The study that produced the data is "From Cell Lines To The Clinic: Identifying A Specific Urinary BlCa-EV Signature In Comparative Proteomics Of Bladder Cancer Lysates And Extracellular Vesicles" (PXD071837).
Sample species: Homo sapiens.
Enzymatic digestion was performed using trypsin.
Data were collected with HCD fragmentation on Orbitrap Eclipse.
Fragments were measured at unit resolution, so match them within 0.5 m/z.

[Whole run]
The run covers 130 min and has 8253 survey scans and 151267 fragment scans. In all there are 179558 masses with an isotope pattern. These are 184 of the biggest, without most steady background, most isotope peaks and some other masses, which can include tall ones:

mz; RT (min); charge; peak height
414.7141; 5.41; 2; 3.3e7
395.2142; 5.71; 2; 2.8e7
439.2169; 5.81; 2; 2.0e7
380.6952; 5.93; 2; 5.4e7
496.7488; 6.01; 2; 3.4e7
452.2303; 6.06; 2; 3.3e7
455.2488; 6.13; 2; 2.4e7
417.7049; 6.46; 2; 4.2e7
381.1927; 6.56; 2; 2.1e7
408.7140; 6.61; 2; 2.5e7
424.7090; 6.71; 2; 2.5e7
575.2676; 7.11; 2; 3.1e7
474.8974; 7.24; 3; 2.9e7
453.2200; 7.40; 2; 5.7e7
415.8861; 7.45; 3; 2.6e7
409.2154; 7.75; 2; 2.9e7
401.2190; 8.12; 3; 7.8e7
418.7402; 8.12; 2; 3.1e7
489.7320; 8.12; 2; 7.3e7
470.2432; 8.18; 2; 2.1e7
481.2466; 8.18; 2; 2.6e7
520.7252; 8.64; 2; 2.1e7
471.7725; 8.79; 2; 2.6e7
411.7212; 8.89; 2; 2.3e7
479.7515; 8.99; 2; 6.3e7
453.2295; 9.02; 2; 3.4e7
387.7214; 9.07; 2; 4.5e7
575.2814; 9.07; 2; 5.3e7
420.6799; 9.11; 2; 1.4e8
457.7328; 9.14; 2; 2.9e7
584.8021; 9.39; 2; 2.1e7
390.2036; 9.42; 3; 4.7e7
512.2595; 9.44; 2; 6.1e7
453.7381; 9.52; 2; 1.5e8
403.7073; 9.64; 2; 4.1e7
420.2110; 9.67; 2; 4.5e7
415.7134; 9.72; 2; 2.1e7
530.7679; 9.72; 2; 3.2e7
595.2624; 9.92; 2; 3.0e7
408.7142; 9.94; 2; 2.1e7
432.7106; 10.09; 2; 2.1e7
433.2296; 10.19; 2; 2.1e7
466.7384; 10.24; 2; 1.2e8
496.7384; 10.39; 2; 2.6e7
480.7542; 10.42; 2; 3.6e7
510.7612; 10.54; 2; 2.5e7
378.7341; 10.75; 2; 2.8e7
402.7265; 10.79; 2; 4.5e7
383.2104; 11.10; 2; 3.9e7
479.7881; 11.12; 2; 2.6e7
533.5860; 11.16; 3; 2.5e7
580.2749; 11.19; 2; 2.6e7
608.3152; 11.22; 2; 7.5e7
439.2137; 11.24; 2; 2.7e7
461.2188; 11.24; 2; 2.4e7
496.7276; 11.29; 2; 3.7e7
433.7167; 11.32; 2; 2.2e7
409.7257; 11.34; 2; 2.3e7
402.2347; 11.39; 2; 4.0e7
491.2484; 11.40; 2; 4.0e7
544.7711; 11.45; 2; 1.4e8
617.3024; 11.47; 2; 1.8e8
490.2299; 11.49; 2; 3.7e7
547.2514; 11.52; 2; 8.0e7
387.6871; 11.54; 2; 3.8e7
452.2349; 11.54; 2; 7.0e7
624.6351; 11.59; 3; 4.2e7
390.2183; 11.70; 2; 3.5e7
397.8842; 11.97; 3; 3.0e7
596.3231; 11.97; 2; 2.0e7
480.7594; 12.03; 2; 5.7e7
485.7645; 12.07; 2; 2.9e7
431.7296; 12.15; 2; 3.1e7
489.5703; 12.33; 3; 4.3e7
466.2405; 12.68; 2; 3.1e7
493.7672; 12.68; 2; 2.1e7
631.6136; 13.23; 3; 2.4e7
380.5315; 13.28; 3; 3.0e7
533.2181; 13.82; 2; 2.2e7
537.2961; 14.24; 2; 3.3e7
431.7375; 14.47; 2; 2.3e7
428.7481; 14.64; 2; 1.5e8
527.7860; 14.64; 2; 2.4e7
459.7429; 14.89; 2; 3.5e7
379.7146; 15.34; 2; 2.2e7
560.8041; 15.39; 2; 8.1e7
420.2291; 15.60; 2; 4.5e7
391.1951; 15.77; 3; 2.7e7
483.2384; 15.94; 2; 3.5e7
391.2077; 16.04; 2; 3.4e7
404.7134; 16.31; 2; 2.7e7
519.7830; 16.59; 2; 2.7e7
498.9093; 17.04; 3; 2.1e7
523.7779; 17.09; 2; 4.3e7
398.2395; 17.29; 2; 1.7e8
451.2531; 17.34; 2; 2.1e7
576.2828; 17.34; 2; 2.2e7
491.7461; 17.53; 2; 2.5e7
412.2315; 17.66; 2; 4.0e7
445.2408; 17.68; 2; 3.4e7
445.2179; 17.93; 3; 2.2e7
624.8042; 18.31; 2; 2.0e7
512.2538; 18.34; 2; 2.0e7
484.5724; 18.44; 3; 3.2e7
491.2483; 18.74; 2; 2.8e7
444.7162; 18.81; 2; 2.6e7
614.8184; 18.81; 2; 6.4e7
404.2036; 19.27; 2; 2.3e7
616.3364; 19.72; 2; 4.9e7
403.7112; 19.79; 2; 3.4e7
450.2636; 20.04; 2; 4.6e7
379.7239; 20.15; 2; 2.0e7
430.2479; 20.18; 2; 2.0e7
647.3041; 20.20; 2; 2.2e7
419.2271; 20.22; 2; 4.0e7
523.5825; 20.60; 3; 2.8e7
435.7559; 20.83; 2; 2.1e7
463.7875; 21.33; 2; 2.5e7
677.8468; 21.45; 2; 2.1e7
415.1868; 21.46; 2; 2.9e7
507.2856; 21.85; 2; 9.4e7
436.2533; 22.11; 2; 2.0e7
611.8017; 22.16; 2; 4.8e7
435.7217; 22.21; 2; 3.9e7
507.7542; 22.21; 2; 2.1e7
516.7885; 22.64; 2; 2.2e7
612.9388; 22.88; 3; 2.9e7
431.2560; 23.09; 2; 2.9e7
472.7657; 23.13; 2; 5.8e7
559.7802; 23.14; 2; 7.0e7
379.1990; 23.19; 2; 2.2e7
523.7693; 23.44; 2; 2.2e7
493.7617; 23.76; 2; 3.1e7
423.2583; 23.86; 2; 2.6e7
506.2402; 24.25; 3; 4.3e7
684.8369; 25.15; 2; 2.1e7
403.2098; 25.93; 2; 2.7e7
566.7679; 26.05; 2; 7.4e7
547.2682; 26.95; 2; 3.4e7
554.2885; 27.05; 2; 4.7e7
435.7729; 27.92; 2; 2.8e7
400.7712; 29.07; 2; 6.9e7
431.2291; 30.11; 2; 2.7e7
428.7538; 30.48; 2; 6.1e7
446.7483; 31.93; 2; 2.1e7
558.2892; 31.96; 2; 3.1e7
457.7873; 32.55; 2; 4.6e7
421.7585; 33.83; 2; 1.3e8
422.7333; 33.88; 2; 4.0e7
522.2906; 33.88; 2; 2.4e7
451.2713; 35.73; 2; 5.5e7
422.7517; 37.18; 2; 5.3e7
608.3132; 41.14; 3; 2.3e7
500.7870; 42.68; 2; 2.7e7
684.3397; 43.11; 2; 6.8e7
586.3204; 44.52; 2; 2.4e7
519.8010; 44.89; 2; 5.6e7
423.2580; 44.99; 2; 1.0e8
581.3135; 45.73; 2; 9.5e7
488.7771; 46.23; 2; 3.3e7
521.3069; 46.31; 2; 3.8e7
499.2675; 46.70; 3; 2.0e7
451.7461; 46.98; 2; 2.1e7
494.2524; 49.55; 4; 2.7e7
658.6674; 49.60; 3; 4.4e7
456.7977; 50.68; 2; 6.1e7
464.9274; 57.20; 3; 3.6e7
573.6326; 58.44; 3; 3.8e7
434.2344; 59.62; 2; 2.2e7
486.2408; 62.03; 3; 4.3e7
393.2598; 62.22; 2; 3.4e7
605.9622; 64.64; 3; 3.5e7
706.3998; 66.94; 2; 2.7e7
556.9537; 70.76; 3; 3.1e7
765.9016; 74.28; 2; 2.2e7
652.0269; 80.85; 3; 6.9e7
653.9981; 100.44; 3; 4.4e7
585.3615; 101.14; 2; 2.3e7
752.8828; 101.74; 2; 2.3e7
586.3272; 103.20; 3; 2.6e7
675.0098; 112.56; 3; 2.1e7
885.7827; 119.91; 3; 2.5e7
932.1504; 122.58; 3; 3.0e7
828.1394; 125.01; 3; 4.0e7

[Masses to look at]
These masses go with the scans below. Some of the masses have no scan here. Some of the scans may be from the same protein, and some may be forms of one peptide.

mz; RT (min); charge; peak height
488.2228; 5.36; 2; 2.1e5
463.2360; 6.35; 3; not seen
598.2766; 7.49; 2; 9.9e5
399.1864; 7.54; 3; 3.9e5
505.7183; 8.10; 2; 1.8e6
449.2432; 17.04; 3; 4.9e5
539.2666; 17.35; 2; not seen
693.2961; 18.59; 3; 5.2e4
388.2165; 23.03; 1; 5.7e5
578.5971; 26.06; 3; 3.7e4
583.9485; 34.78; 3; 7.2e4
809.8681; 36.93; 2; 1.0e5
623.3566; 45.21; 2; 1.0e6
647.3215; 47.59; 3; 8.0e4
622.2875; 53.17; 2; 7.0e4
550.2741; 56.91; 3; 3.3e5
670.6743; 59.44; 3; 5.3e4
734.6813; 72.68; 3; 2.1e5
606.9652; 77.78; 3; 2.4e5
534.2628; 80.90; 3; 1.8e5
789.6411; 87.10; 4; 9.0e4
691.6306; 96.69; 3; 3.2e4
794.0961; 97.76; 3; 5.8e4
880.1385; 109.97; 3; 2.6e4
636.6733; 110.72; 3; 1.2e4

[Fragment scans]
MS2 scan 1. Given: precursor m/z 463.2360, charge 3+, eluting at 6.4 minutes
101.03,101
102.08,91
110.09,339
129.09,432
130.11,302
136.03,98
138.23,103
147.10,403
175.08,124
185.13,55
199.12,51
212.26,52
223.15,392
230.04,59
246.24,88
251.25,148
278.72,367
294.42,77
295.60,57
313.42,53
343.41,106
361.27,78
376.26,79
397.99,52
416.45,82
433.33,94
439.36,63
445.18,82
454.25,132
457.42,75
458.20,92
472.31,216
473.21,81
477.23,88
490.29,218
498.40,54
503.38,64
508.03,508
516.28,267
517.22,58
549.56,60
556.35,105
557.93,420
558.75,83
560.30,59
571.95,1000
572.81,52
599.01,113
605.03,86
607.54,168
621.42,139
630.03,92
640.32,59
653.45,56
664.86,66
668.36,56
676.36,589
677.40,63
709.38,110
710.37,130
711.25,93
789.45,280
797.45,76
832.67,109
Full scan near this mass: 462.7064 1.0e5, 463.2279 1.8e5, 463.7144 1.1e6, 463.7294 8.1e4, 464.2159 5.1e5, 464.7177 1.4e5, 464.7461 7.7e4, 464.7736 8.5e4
Explained peaks: 571.95 b9++, 508.03 b8++, 129.09 a1 or y1-H2O, 147.10 y1, 223.15 y4++, 278.72 b4++, 472.31 b7++, 607.54 y10-H2O++, 621.42 b10++, 343.41 b5++ or y6-H2O++, 556.35 b4, 246.24 y2, 445.18 y4, 457.42 prec-H2O+++, 668.36 b5-NH3, 313.42 b2
Proposed sequence: RRQDEEEAQVK
Estimated confidence: 0.99
Alternatives: -
Protein: mRNA export factor GLE1 (GLE1, Q53GS7)

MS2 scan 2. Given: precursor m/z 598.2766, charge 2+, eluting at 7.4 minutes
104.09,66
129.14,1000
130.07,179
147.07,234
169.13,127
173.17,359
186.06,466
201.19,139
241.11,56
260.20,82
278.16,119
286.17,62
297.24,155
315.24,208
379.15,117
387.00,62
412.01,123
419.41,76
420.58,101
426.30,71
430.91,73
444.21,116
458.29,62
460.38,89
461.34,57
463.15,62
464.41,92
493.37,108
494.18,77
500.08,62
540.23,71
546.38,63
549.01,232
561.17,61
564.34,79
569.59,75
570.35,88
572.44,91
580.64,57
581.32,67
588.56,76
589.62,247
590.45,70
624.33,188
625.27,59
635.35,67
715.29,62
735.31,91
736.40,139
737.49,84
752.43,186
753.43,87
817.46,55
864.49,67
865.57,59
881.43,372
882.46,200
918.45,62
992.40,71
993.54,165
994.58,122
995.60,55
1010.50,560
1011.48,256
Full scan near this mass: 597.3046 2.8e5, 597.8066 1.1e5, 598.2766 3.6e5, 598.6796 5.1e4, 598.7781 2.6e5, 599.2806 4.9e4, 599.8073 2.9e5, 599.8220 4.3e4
Explained peaks: 129.14 y1-H2O, 1010.50 y8, 186.06 b2, 881.43 y7, 1011.48 y8 isotope, 589.62 prec-H2O++, 147.07 y1, 315.24 b3, 882.46 y7 isotope, 624.33 y5, 752.43 y6, 993.54 y8-NH3, 297.24 b3-H2O, 169.13 b2-NH3, 994.58 y8-NH3 isotope, 278.16 y2, 379.15 y3, 444.21 b4, 493.37 y4, 735.31 y6-NH3, 572.44 b5, 753.43 y6 isotope, 260.20 y2-H2O, 992.40 y8-H2O, 426.30 b4-H2O, 864.49 y7-NH3, 104.09 Imm-M, 918.45 b8, 625.27 y5 isotope, 817.46 b7
Proposed sequence: GKEEQMNTMK
Estimated confidence: 0.99
Alternatives: -
Protein: Kinectin (KTN1, Q86UP2)

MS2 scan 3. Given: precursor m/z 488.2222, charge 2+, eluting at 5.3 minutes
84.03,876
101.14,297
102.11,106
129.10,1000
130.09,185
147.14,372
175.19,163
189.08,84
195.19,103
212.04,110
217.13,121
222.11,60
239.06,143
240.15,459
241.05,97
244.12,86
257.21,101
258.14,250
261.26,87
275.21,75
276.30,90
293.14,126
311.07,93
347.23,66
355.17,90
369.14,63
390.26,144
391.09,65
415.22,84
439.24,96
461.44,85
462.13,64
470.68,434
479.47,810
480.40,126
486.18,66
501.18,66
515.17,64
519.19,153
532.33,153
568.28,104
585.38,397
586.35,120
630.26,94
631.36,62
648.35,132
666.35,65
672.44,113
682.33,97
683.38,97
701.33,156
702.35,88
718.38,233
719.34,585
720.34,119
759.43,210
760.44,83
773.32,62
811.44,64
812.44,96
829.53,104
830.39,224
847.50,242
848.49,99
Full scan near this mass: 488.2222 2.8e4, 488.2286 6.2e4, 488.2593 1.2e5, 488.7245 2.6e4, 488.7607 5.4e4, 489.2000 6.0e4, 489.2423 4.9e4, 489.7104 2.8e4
Explained peaks: 129.10 y1-H2O, 479.47 prec-H2O++, 719.34 y6, 240.15 b2-NH3, 147.14 y1, 101.14 a1, 258.14 y2-H2O, 847.50 y7, 830.39 y7-NH3, 701.33 y6-H2O, 519.19 y4, 390.26 y3, 239.06 b2-H2O, 648.35 y5, 720.34 y6 isotope, 568.28 b5-H2O, 257.21 b2, 848.49 y7 isotope, 683.38 b6-NH3, 682.33 b6-H2O, 439.24 b4-H2O, 630.26 y5-H2O, 311.07 b3-NH3, 276.30 y2, 501.18 y4-H2O, 811.44 b7-H2O
Proposed sequence: QQAEENEK
Estimated confidence: 0.99
Alternatives: -
Protein: Raftlin (RFTN1, Q14699)

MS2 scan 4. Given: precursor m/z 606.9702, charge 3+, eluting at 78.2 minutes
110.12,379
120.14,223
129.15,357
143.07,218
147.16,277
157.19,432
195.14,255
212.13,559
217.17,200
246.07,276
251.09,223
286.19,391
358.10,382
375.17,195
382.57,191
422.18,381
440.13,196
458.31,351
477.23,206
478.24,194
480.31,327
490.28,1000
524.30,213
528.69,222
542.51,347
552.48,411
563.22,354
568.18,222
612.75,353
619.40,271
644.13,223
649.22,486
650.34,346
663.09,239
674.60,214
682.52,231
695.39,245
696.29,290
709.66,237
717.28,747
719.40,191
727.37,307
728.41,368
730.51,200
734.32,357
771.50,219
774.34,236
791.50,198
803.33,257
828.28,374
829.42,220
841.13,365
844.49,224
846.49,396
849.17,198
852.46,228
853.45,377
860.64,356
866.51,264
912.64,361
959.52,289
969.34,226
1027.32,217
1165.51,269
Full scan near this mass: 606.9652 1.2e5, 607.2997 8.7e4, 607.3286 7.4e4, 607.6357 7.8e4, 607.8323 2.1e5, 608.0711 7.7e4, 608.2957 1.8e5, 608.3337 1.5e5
Explained peaks: 490.28 y4, 717.28 y6, 649.22 b5, 728.41 b6-H2O, 129.15 y1-H2O, 860.64 b7, 480.31 y8++, 959.52 y8, 147.16 y1, 375.17 y3-H2O
Proposed sequence: KYEEVPNIELNPMDK
Estimated confidence: 0.90
Alternatives: -
Protein: Cholesterol transporter ABCA5 (ABCA5, Q8WWZ7)

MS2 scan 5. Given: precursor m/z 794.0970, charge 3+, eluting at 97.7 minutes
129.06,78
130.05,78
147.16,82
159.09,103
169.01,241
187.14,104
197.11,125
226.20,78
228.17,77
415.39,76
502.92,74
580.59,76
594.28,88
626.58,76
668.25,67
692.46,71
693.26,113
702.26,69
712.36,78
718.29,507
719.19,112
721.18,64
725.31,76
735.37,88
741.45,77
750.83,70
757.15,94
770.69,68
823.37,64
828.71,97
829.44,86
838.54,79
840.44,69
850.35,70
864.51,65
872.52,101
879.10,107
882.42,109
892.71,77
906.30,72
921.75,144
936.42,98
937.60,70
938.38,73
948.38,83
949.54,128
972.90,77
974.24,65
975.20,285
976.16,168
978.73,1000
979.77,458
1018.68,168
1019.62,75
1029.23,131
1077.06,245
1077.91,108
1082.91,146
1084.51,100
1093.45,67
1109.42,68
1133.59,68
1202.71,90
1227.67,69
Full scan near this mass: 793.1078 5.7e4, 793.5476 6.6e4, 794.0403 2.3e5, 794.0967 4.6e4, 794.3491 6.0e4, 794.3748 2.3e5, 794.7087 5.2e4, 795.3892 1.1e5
Explained peaks: 978.73 y18++, 718.29 y20+++, 1077.06 y20++, 828.71 y15++, 829.44 y7, 147.16 y1, 838.54 b8, 129.06 y1-H2O, 892.71 y16++, 228.17 y2-H2O, 725.31 b7, 415.39 y7++, 1227.67 y11
Proposed sequence: IDPVN[Deamidated]GQITTIAVLDRESPNVK
Estimated confidence: 0.75
Alternatives: IDPVNGQ[Deamidated]ITTIAVLDRESPNVK (0.15)
The site of the modification is ambiguous.
Protein: Cadherin-2 (CDH2, P19022)

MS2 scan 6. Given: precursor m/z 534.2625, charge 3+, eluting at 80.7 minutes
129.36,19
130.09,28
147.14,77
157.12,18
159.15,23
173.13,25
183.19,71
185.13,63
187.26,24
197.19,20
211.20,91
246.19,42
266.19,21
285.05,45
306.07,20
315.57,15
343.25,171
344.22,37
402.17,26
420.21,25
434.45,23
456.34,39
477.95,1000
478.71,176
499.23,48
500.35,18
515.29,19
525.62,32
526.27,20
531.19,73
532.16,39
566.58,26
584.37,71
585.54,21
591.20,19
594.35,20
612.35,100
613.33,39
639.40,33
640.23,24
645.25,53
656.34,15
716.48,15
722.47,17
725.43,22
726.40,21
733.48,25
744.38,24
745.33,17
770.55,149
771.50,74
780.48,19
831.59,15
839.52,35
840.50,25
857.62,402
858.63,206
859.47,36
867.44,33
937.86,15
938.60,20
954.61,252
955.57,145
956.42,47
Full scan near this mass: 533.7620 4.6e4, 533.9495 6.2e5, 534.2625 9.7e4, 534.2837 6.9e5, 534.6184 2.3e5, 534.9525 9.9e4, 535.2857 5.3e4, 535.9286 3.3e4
Explained peaks: 211.20 b4-H2O++, 531.19 y5, 584.37 b11++, 645.25 y6, 285.05 b2, 246.19 y2, 639.40 b6, 744.38 y7, 266.19 y5++
Proposed sequence: HFPGSLMSVNPGMAR
Estimated confidence: 0.99
Alternatives: -
Protein: Phosphatidylserine decarboxylase proenzyme, mitochondrial (PISD, Q9UG56)

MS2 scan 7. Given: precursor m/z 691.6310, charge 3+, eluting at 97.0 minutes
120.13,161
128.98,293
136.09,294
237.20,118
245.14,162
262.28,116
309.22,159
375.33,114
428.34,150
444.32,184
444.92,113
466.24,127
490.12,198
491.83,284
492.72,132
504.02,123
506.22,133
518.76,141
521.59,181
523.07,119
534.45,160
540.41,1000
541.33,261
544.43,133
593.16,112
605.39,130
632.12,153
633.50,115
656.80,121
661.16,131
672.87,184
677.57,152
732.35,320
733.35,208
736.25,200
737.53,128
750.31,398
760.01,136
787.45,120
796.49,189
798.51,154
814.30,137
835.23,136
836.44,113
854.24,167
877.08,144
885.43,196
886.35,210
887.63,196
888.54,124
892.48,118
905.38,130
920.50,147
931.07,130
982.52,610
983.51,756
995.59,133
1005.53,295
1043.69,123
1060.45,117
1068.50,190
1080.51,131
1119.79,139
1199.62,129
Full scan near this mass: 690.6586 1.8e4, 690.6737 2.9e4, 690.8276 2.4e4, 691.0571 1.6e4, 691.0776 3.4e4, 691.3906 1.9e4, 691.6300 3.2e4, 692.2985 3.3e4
Explained peaks: 540.41 y10++, 982.52 y9, 750.31 b6, 732.35 b6-H2O, 491.83 y9++, 885.43 y8, 120.13 Imm-F, 814.30 y7
Proposed sequence: MC[Carbamidomethyl]TEDLPFPPAASC[Carbamidomethyl]DSFK
Estimated confidence: 0.90
Alternatives: -
Protein: Phosphatidylserine decarboxylase proenzyme, mitochondrial (PISD, Q9UG56)

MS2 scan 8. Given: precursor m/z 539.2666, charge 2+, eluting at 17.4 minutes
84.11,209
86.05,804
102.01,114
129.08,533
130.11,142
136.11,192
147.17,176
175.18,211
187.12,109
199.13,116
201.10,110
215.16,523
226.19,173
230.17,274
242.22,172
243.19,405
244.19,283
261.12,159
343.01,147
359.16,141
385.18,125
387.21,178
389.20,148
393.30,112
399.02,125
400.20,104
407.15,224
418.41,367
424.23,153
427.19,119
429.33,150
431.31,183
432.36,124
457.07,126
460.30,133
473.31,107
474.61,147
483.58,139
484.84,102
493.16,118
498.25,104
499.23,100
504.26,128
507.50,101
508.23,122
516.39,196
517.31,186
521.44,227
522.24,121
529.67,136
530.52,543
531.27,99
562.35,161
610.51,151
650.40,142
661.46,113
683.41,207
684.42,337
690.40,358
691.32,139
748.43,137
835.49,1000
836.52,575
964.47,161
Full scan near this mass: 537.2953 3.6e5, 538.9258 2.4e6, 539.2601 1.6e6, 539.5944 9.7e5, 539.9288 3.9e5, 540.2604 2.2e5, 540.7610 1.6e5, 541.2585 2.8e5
Explained peaks: 835.49 y8, 836.52 y8 isotope, 530.52 prec-H2O++, 129.08 y1-H2O, 215.16 a2, 243.19 b2, 418.41 y8++, 516.39 b5, 431.31 y4, 387.21 b4, 147.17 y1, 964.47 y9, 562.35 y5, 261.12 y2, 359.16 a4, 748.43 y7, 498.25 b5-H2O
Proposed sequence: IESGEMGLNK
Estimated confidence: 0.99
Alternatives: -
Protein: EF-hand calcium-binding domain-containing protein 14 (EFCAB14, O75071)

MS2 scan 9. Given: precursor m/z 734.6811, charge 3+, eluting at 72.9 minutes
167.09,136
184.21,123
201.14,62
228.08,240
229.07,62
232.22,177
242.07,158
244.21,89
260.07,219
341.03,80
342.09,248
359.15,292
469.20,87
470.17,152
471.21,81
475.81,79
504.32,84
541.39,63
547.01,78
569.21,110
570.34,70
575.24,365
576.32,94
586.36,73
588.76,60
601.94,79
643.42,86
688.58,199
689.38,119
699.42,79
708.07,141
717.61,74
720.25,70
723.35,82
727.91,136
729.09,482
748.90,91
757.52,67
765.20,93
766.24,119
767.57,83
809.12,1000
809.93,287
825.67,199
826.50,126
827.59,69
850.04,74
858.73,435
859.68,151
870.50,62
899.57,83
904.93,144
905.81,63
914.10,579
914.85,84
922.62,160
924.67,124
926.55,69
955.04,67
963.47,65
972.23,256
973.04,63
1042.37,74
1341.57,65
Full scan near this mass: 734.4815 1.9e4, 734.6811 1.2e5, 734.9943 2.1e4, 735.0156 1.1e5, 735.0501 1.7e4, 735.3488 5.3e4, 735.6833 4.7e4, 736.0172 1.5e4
Explained peaks: 809.12 y14++, 729.09 prec-H2O+++, 858.73 y15++, 575.24 y5, 359.15 b3, 972.23 y17++, 260.07 b2, 825.67 y7, 688.58 y6, 232.22 a2, 922.62 y16++, 242.07 b2-H2O, 470.17 b4-NH3, 708.07 y12++, 826.50 y7 isotope, 569.21 b5-NH3, 576.32 y5 isotope, 765.20 y13++, 748.90 b13-H2O++, 244.21 y2-H2O or b4++, 469.20 b4-H2O, 504.32 y4, 914.85 b16++, 341.03 b3-H2O, 926.55 y8
Proposed sequence: QMVQVSDQDMNTHLAEISR
Estimated confidence: 0.99
Alternatives: -
Protein: Plexin-B2 (PLXNB2, O15031)

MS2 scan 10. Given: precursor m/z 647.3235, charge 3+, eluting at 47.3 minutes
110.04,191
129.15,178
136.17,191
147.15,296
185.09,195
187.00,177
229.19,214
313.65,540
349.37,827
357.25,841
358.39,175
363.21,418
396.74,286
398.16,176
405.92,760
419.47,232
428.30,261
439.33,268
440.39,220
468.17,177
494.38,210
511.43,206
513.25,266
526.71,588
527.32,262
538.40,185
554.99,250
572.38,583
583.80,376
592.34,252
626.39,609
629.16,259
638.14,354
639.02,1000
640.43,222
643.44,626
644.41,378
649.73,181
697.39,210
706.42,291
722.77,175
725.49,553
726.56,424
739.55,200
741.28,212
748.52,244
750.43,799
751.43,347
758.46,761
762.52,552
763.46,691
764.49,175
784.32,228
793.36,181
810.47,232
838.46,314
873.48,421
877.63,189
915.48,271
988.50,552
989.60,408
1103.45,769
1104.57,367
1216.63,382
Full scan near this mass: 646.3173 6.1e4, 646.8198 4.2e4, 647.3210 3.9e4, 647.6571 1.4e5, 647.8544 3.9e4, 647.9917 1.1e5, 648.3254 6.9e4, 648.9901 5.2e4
Explained peaks: 349.37 y3, 763.46 y8, 838.46 b18++, 706.42 y7, 439.33 y10++, 592.34 y5, 511.43 y12++, 136.17 Imm-Y, 877.63 y10, 649.73 y14++, 468.17 y11++, 764.49 y8 isotope
Proposed sequence: AVPKEDIYSGGGGGGSRSSR via the M+3 peak
Estimated confidence: 0.98
Alternatives: -
Protein: Heterogeneous nuclear ribonucleoprotein A0 (HNRNPA0, Q13151)

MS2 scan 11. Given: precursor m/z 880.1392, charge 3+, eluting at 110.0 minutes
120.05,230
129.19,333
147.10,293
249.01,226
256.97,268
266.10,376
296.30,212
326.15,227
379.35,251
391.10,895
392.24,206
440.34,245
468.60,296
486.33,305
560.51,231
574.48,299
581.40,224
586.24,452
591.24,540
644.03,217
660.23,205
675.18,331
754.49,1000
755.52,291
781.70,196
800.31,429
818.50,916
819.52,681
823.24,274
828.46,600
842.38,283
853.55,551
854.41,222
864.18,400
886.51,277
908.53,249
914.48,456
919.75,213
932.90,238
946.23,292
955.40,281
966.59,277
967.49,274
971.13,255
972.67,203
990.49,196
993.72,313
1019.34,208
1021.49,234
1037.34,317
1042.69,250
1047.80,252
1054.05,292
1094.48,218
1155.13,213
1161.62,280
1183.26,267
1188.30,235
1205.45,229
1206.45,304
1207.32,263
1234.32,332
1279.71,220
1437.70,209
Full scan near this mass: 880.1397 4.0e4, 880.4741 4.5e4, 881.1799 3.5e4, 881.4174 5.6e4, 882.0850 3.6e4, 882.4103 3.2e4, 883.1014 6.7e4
Explained peaks: 754.49 y6, 818.50 b8, 391.10 y3, 853.55 y7, 591.24 y5, 914.48 b9-NH3, 266.10 b2, 129.19 y1-H2O, 486.33 y4-H2O, 147.10 y1, 1054.05 y18++, 755.52 y6 isotope, 966.59 y8, 379.35 b3, 120.05 Imm-F, 249.01 b2-NH3, 1094.48 y9, 296.30 y5++, 392.24 y3 isotope
Proposed sequence: QHIPGATLLQQNDQQLVYSLPFK
Estimated confidence: 0.99
Alternatives: -
Protein: Cholesterol transporter ABCA5 (ABCA5, Q8WWZ7)

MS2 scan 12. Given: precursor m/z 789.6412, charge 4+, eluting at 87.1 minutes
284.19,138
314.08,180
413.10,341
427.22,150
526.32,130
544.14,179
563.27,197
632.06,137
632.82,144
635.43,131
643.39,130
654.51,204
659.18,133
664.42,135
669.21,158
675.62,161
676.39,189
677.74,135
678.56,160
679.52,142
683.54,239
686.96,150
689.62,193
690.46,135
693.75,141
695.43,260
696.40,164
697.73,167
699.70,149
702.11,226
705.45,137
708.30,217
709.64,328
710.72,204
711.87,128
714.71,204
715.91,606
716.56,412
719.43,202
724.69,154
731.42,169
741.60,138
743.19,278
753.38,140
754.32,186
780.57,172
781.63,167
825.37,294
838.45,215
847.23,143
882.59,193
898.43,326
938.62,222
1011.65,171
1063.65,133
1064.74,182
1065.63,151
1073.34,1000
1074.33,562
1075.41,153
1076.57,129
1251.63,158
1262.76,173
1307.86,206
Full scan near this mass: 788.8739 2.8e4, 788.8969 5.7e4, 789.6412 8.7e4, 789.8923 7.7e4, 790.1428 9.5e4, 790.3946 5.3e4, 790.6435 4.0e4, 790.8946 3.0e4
Explained peaks: 1073.34 y19++, 715.91 y19+++, 413.10 y3, 898.43 b9, 683.54 y18+++, 654.51 y11++, 754.32 y6, 314.08 b4, 1011.65 b10, 427.22 b5, 753.38 b8-NH3 or y20+++, 526.32 b6
Proposed sequence: GGQAIVEDQIPPSNLETVPVENNHGFHEK
Estimated confidence: 0.75
Alternatives: -
Protein: Isoform 2 of NADH dehydrogenase [ubiquinone] flavoprotein 3, mitochondrial (NDUFV3, P56181-2), if the peptide is right

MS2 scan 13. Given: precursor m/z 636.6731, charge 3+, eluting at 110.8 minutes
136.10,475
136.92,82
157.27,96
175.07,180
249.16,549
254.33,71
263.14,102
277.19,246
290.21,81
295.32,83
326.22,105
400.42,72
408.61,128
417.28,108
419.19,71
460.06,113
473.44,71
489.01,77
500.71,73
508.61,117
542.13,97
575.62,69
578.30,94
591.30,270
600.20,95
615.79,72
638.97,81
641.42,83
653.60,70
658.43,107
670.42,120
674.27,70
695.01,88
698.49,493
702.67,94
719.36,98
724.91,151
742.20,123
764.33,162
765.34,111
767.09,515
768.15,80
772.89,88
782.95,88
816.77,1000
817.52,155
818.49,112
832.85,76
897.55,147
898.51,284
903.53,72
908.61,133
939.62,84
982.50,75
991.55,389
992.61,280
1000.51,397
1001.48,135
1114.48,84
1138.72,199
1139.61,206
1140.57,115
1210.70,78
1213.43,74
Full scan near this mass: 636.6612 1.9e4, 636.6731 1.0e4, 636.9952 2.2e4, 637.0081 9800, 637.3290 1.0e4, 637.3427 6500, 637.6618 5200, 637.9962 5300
Explained peaks: 698.49 b7, 136.10 Imm-Y, 1000.51 y9, 591.30 y5, 175.07 y1, 1001.48 y9 isotope, 908.61 b9, 670.42 a7, 417.28 a4, 719.36 y6, 1210.70 y11, 982.50 y9-H2O, 500.71 y9++, 903.53 y8
Proposed sequence: YPLAPGVPLPSPQDLMGR
Estimated confidence: 0.98
Alternatives: -
Protein: 1-phosphatidylinositol 4,5-bisphosphate phosphodiesterase beta-3 (PLCB3, Q01970)

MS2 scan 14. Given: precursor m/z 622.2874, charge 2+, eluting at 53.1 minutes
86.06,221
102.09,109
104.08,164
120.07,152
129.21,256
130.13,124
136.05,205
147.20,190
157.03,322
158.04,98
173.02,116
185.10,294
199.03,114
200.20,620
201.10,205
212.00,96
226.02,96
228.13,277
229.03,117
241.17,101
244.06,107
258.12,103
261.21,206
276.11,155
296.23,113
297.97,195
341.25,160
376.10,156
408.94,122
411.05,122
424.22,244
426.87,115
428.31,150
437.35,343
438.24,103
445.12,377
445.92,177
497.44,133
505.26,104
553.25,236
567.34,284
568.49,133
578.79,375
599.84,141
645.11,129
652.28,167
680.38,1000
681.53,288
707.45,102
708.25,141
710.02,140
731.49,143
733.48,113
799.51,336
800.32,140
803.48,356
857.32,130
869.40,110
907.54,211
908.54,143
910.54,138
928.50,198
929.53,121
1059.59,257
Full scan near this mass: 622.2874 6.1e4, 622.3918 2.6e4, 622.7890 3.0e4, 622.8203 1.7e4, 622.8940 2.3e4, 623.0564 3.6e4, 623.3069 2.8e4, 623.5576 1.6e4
Explained peaks: 445.12 b4, 578.79 y9++, 799.51 y6, 157.03 a2, 185.10 b2, 1059.59 y8, 129.21 y1-H2O, 424.22 y3, 553.25 y4, 261.21 y2, 136.05 Imm-Y, 928.50 y7, 147.20 y1, 652.28 y5, 104.08 Imm-M, 120.07 Imm-F, 800.32 y6 isotope, 929.53 y7 isotope
Proposed sequence: SPMEFVEYNK
Estimated confidence: 0.99
Alternatives: -
Protein: 1-phosphatidylinositol 4,5-bisphosphate phosphodiesterase beta-3 (PLCB3, Q01970)

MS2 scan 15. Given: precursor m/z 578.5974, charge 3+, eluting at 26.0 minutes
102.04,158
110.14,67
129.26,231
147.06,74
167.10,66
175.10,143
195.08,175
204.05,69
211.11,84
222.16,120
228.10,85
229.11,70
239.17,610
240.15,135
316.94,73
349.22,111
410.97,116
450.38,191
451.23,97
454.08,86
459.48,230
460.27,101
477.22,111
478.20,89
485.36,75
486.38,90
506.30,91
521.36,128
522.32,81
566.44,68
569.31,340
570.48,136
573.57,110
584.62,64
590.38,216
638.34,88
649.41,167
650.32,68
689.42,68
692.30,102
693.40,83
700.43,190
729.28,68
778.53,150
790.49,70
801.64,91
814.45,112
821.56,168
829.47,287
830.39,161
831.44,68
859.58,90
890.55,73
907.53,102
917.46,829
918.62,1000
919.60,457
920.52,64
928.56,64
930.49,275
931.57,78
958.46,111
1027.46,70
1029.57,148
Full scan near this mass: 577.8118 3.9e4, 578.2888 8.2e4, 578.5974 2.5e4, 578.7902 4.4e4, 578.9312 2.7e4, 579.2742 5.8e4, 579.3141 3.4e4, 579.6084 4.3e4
Explained peaks: 239.17 y4++, 569.31 y10++, 590.38 y5, 175.10 y1, 410.97 y7++, 477.22 y4, 349.22 y3, 907.53 y8, 1027.46 b9-H2O, 689.42 y6, 110.14 Imm-H
Proposed sequence: DESQHTESMVLQSSR
Estimated confidence: 0.99
Alternatives: -
Protein: mRNA export factor GLE1 (GLE1, Q53GS7)

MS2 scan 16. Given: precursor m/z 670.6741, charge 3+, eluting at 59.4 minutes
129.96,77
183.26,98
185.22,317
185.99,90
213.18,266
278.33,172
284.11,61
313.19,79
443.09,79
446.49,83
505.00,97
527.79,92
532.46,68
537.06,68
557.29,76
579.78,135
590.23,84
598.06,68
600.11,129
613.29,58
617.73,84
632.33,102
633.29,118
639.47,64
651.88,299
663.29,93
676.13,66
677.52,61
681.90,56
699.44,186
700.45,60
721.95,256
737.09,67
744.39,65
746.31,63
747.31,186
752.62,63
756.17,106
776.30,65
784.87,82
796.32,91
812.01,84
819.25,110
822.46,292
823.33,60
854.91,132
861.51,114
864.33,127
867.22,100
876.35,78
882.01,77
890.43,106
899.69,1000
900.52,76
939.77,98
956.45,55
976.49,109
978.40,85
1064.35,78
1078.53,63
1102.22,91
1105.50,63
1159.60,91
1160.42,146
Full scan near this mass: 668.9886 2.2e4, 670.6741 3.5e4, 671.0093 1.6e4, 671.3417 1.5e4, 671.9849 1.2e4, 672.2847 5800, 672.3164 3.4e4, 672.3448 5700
Explained peaks: 899.69 y17++, 185.22 a2, 822.46 y8, 213.18 b2, 699.44 y13++, 854.91 y16-H2O++, 600.11 y17+++, 864.33 y16++, 633.29 y18+++, 890.43 y17-H2O++, 756.17 y14++, 527.79 y10-H2O++, 1159.60 y11, 537.06 y10++, 284.11 b3, 823.33 y8 isotope, 613.29 b6, 681.90 b13++
Proposed sequence: LVASELHTSLHSSMVGADR
Estimated confidence: 0.99
Alternatives: -
Protein: Midasin (MDN1, Q9NU22)

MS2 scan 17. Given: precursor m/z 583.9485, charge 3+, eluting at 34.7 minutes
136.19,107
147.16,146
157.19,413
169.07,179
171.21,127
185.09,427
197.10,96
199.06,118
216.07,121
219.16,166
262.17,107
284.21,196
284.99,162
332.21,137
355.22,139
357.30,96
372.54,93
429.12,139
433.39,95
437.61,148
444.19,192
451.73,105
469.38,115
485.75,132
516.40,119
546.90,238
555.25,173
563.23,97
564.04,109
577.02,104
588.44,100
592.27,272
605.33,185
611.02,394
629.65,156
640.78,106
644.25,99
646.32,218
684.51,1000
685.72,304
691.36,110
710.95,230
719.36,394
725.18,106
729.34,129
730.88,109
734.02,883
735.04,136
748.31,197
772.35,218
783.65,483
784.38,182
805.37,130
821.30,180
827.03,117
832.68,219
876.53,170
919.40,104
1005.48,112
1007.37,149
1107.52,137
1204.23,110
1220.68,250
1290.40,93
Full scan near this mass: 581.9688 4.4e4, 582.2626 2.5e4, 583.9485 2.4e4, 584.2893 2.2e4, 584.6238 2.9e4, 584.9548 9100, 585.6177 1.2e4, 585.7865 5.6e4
Explained peaks: 684.51 y11++, 734.02 y12++, 783.65 y13++, 185.09 b2, 157.19 a2, 611.02 y10++, 1220.68 y10, 646.32 y5, 284.21 b3, 555.25 y14+++, 876.53 y7, 147.16 y1, 1005.48 y8, 262.17 y2
Proposed sequence: SPVVFSQEDDREVDK
Estimated confidence: 0.99
Alternatives: -
Protein: Histamine H1 receptor (HRH1, P35367)

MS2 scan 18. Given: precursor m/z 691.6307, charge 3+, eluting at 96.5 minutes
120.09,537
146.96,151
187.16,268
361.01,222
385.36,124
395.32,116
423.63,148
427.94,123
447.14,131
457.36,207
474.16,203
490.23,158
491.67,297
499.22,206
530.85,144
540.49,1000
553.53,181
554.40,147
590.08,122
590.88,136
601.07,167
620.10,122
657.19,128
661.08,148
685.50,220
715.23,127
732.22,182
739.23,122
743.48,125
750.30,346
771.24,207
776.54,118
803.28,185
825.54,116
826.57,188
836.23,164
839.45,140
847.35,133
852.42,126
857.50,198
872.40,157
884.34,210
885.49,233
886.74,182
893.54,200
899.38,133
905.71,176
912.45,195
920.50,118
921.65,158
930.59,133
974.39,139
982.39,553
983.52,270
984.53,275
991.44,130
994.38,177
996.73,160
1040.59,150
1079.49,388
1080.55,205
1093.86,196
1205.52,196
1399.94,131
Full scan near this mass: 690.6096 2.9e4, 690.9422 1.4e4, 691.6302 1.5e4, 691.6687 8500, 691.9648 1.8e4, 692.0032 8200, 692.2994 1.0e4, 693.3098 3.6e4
Same precursor as scan 7. Shared peaks include scan 7's b6, y8, y9, y9++ and y10++.
Explained peaks: 540.49 y10++, 982.39 y9, 120.09 Imm-F, 1079.49 y10, 750.30 b6, 491.67 y9++, 983.52 y9 isotope, 885.49 y8, 1080.55 y10 isotope, 732.22 b6-H2O, 994.38 b8, 146.96 y1, 847.35 b7, 743.48 y6, 776.54 y14++
Proposed sequence: MC[Carbamidomethyl]TEDLPFPPAASC[Carbamidomethyl]DSFK
Estimated confidence: 0.90
Alternatives: -
Protein: Phosphatidylserine decarboxylase proenzyme, mitochondrial (PISD, Q9UG56)

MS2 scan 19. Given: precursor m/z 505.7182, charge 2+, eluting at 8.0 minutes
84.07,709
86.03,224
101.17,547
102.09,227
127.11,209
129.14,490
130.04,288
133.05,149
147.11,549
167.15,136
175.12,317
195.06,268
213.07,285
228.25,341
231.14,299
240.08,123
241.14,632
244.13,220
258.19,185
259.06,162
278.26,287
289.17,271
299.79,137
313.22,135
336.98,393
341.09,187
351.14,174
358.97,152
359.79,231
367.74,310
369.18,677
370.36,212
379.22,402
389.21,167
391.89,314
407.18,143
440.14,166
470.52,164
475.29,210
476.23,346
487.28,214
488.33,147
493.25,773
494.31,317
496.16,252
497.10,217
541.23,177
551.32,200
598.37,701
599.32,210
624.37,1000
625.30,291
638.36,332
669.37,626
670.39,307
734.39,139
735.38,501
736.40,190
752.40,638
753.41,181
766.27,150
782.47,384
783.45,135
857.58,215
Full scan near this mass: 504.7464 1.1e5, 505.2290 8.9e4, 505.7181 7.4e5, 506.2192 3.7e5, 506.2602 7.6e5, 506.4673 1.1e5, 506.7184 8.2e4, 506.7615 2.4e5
Compared with scan 2, this peptide measures about 185.12 Da lighter. Recurring here: scan 2's y1, y2, y3, y4, y5 and y6.
Explained peaks: 624.37 y5, 493.25 y4, 369.18 b3-H2O, 752.40 y6, 241.14 b2-H2O, 147.11 y1, 129.14 y1-H2O, 379.22 y3, 494.31 y4 isotope, 231.14 a2, 625.30 y5 isotope, 278.26 y2, 370.36 b3-H2O isotope, 475.29 y4-H2O, 753.41 y6 isotope, 734.39 y6-H2O
Proposed sequence: EEQMNTMK
Estimated confidence: 0.99
Alternatives: -
Protein: Kinectin (KTN1, Q86UP2)

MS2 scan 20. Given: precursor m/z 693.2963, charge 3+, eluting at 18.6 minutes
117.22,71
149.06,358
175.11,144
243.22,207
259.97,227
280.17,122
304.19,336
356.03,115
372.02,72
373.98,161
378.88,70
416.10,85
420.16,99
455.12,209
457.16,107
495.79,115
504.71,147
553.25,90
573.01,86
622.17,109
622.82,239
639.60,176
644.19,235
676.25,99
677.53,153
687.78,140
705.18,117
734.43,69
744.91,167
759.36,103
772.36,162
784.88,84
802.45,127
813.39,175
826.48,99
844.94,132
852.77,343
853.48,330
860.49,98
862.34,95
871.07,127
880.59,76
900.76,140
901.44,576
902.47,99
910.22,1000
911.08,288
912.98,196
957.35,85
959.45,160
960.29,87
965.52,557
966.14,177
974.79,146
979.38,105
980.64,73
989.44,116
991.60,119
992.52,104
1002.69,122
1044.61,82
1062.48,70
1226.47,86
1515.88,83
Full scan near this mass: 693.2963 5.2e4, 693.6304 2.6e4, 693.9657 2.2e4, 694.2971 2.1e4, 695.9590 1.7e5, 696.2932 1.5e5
Explained peaks: 910.22 y15++, 852.77 y14++, 304.19 y2, 622.82 y10++, 259.97 b2, 744.91 y12++, 959.45 y8, 175.11 y1, 802.45 y13++, 705.18 b6, 457.16 b4-H2O, 862.34 y7, 960.29 y8 isotope, 734.43 y6
Proposed sequence: MQNTDDEERPQLSDDER
Estimated confidence: 0.99
Alternatives: -
Protein: RNA polymerase-associated protein LEO1 (LEO1, Q8WVC0)

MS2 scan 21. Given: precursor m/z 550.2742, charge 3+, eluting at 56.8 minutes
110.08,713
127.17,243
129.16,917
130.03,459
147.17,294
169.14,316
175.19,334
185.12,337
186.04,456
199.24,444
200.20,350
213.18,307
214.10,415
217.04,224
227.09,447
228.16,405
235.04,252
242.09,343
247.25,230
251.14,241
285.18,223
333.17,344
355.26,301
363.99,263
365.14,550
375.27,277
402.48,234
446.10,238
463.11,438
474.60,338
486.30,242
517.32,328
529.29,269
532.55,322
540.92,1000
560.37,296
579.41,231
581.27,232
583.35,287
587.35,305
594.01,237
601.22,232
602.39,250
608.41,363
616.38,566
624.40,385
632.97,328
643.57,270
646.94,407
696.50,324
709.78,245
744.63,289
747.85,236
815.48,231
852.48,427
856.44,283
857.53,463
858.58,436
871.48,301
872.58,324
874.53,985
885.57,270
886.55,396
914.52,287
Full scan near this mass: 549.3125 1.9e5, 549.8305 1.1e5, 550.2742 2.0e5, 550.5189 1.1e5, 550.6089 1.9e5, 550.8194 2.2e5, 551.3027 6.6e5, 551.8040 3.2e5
Explained peaks: 129.16 y1-H2O, 110.08 Imm-H, 365.14 b3, 852.48 b7, 608.41 b5, 333.17 y2, 696.50 y5, 147.17 y1, 583.35 y4, 235.04 b2-NH3, 602.39 b10++, 446.10 y3, 247.25 b4++
Proposed sequence: HNIQDEDTIHIWK
Estimated confidence: 0.99
Alternatives: -
Protein: Plexin-B2 (PLXNB2, O15031)

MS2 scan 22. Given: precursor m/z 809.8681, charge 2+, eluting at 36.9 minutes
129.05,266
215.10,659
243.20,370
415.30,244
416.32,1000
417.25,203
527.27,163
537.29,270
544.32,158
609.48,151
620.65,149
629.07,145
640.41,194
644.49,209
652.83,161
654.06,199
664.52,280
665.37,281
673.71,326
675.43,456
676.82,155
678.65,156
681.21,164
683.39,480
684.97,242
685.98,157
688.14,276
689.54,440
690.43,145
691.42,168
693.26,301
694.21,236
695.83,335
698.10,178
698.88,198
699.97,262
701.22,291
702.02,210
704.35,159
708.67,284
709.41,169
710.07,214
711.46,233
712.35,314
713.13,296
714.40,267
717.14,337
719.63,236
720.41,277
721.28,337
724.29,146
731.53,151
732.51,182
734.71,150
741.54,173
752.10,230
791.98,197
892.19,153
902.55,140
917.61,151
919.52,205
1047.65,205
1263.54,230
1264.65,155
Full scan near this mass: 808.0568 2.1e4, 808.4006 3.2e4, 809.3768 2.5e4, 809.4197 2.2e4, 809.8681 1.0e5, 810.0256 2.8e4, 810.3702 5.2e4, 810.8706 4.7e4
Explained peaks: 416.32 y4, 215.10 a2, 683.39 b6-H2O, 675.43 y6, 243.20 b2, 701.22 b6, 415.30 a4, 1263.54 y11, 1047.65 y9, 417.25 y4 isotope, 527.27 y5-NH3, 544.32 y5, 1264.65 y11 isotope
Proposed sequence: EILSEENEMQPN[Deamidated]GK
Estimated confidence: 0.98
Alternatives: -
Protein: Long-chain-fatty-acid--CoA ligase 4 (ACSL4, O60488)

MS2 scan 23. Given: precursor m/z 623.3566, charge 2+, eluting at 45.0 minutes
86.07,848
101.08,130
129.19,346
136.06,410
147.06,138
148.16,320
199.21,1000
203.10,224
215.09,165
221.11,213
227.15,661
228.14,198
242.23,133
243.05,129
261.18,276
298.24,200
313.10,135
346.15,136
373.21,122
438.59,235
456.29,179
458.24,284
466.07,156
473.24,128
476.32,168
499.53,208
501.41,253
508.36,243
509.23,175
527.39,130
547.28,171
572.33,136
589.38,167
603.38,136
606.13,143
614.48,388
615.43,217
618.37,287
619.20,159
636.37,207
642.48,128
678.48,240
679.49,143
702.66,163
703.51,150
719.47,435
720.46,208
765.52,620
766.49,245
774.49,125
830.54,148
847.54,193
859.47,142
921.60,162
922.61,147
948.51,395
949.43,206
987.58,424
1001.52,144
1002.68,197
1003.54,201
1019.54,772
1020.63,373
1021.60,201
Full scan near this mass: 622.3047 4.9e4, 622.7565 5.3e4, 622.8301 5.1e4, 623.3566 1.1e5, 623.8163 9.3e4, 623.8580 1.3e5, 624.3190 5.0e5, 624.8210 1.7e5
Explained peaks: 199.21 a2, 1019.54 y10, 227.15 b2, 719.47 y7, 948.51 y9, 614.48 prec-H2O++, 1020.63 y10 isotope, 129.19 y1-H2O, 618.37 y6, 458.24 y4-H2O, 720.46 y7 isotope, 949.43 y9 isotope, 298.24 b3, 847.54 y8, 547.28 y5, 476.32 y4, 1001.52 y10-H2O, 147.06 y1, 527.39 b5
Proposed sequence: LLATQTAAELSK
Estimated confidence: 0.99
Alternatives: -
Protein: Isoform 2 of NADH dehydrogenase [ubiquinone] flavoprotein 3, mitochondrial (NDUFV3, P56181-2)

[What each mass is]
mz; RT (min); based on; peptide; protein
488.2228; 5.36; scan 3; QQAEENEK; RFTN1
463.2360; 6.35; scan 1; RRQDEEEAQVK; GLE1
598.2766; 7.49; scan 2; GKEEQMNTMK; KTN1
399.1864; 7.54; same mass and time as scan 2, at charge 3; GKEEQMNTMK; KTN1
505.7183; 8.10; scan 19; EEQMNTMK; KTN1
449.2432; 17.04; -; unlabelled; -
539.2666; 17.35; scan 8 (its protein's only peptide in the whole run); IESGEMGLNK; EFCAB14 (rests on one peptide)
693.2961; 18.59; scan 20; MQNTDDEERPQLSDDER; LEO1
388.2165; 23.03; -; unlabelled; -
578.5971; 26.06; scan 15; DESQHTESMVLQSSR; GLE1
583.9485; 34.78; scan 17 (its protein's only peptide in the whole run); SPVVFSQEDDREVDK; HRH1 (rests on one peptide)
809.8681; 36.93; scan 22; EILSEENEMQPN[Deamidated]GK; ACSL4
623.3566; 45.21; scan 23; LLATQTAAELSK; NDUFV3
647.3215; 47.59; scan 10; AVPKEDIYSGGGGGGSRSSR via the M+3 peak; HNRNPA0
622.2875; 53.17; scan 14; SPMEFVEYNK; PLCB3
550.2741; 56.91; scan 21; HNIQDEDTIHIWK; PLXNB2
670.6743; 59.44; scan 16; LVASELHTSLHSSMVGADR; MDN1
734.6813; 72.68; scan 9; QMVQVSDQDMNTHLAEISR; PLXNB2
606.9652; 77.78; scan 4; KYEEVPNIELNPMDK; ABCA5
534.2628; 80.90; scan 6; HFPGSLMSVNPGMAR; PISD
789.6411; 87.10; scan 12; GGQAIVEDQIPPSNLETVPVENNHGFHEK (uncertain); NDUFV3, if the peptide is right
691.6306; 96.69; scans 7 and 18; MC[Carbamidomethyl]TEDLPFPPAASC[Carbamidomethyl]DSFK; PISD
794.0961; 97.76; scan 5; IDPVN[Deamidated]GQITTIAVLDRESPNVK (site uncertain); CDH2
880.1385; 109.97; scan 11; QHIPGATLLQQNDQQLVYSLPFK; ABCA5
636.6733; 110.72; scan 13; YPLAPGVPLPSPQDLMGR; PLCB3

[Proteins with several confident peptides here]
- Scans 1 and 15: 2 peptides of mRNA export factor GLE1 (GLE1, Q53GS7). These scans cover residues 110-124 and 337-347 of its 698 residues.
- Scans 2 and 19: 2 peptides of Kinectin (KTN1, Q86UP2). These scans cover residues 871-880 of its 1357 residues.
- Scans 4 and 11: 2 peptides of Cholesterol transporter ABCA5 (ABCA5, Q8WWZ7). These scans cover residues 57-71 and 729-751 of its 1642 residues.
- Scans 6, 7 and 18: 2 peptides of Phosphatidylserine decarboxylase proenzyme, mitochondrial (PISD, Q9UG56). These scans cover residues 223-240 and 279-293 of its 409 residues.
- Scans 9 and 21: 2 peptides of Plexin-B2 (PLXNB2, O15031). These scans cover residues 1668-1680 and 1761-1779 of its 1838 residues.
- Scans 13 and 14: 2 peptides of 1-phosphatidylinositol 4,5-bisphosphate phosphodiesterase beta-3 (PLCB3, Q01970). These scans cover residues 445-462 and 632-641 of its 1234 residues.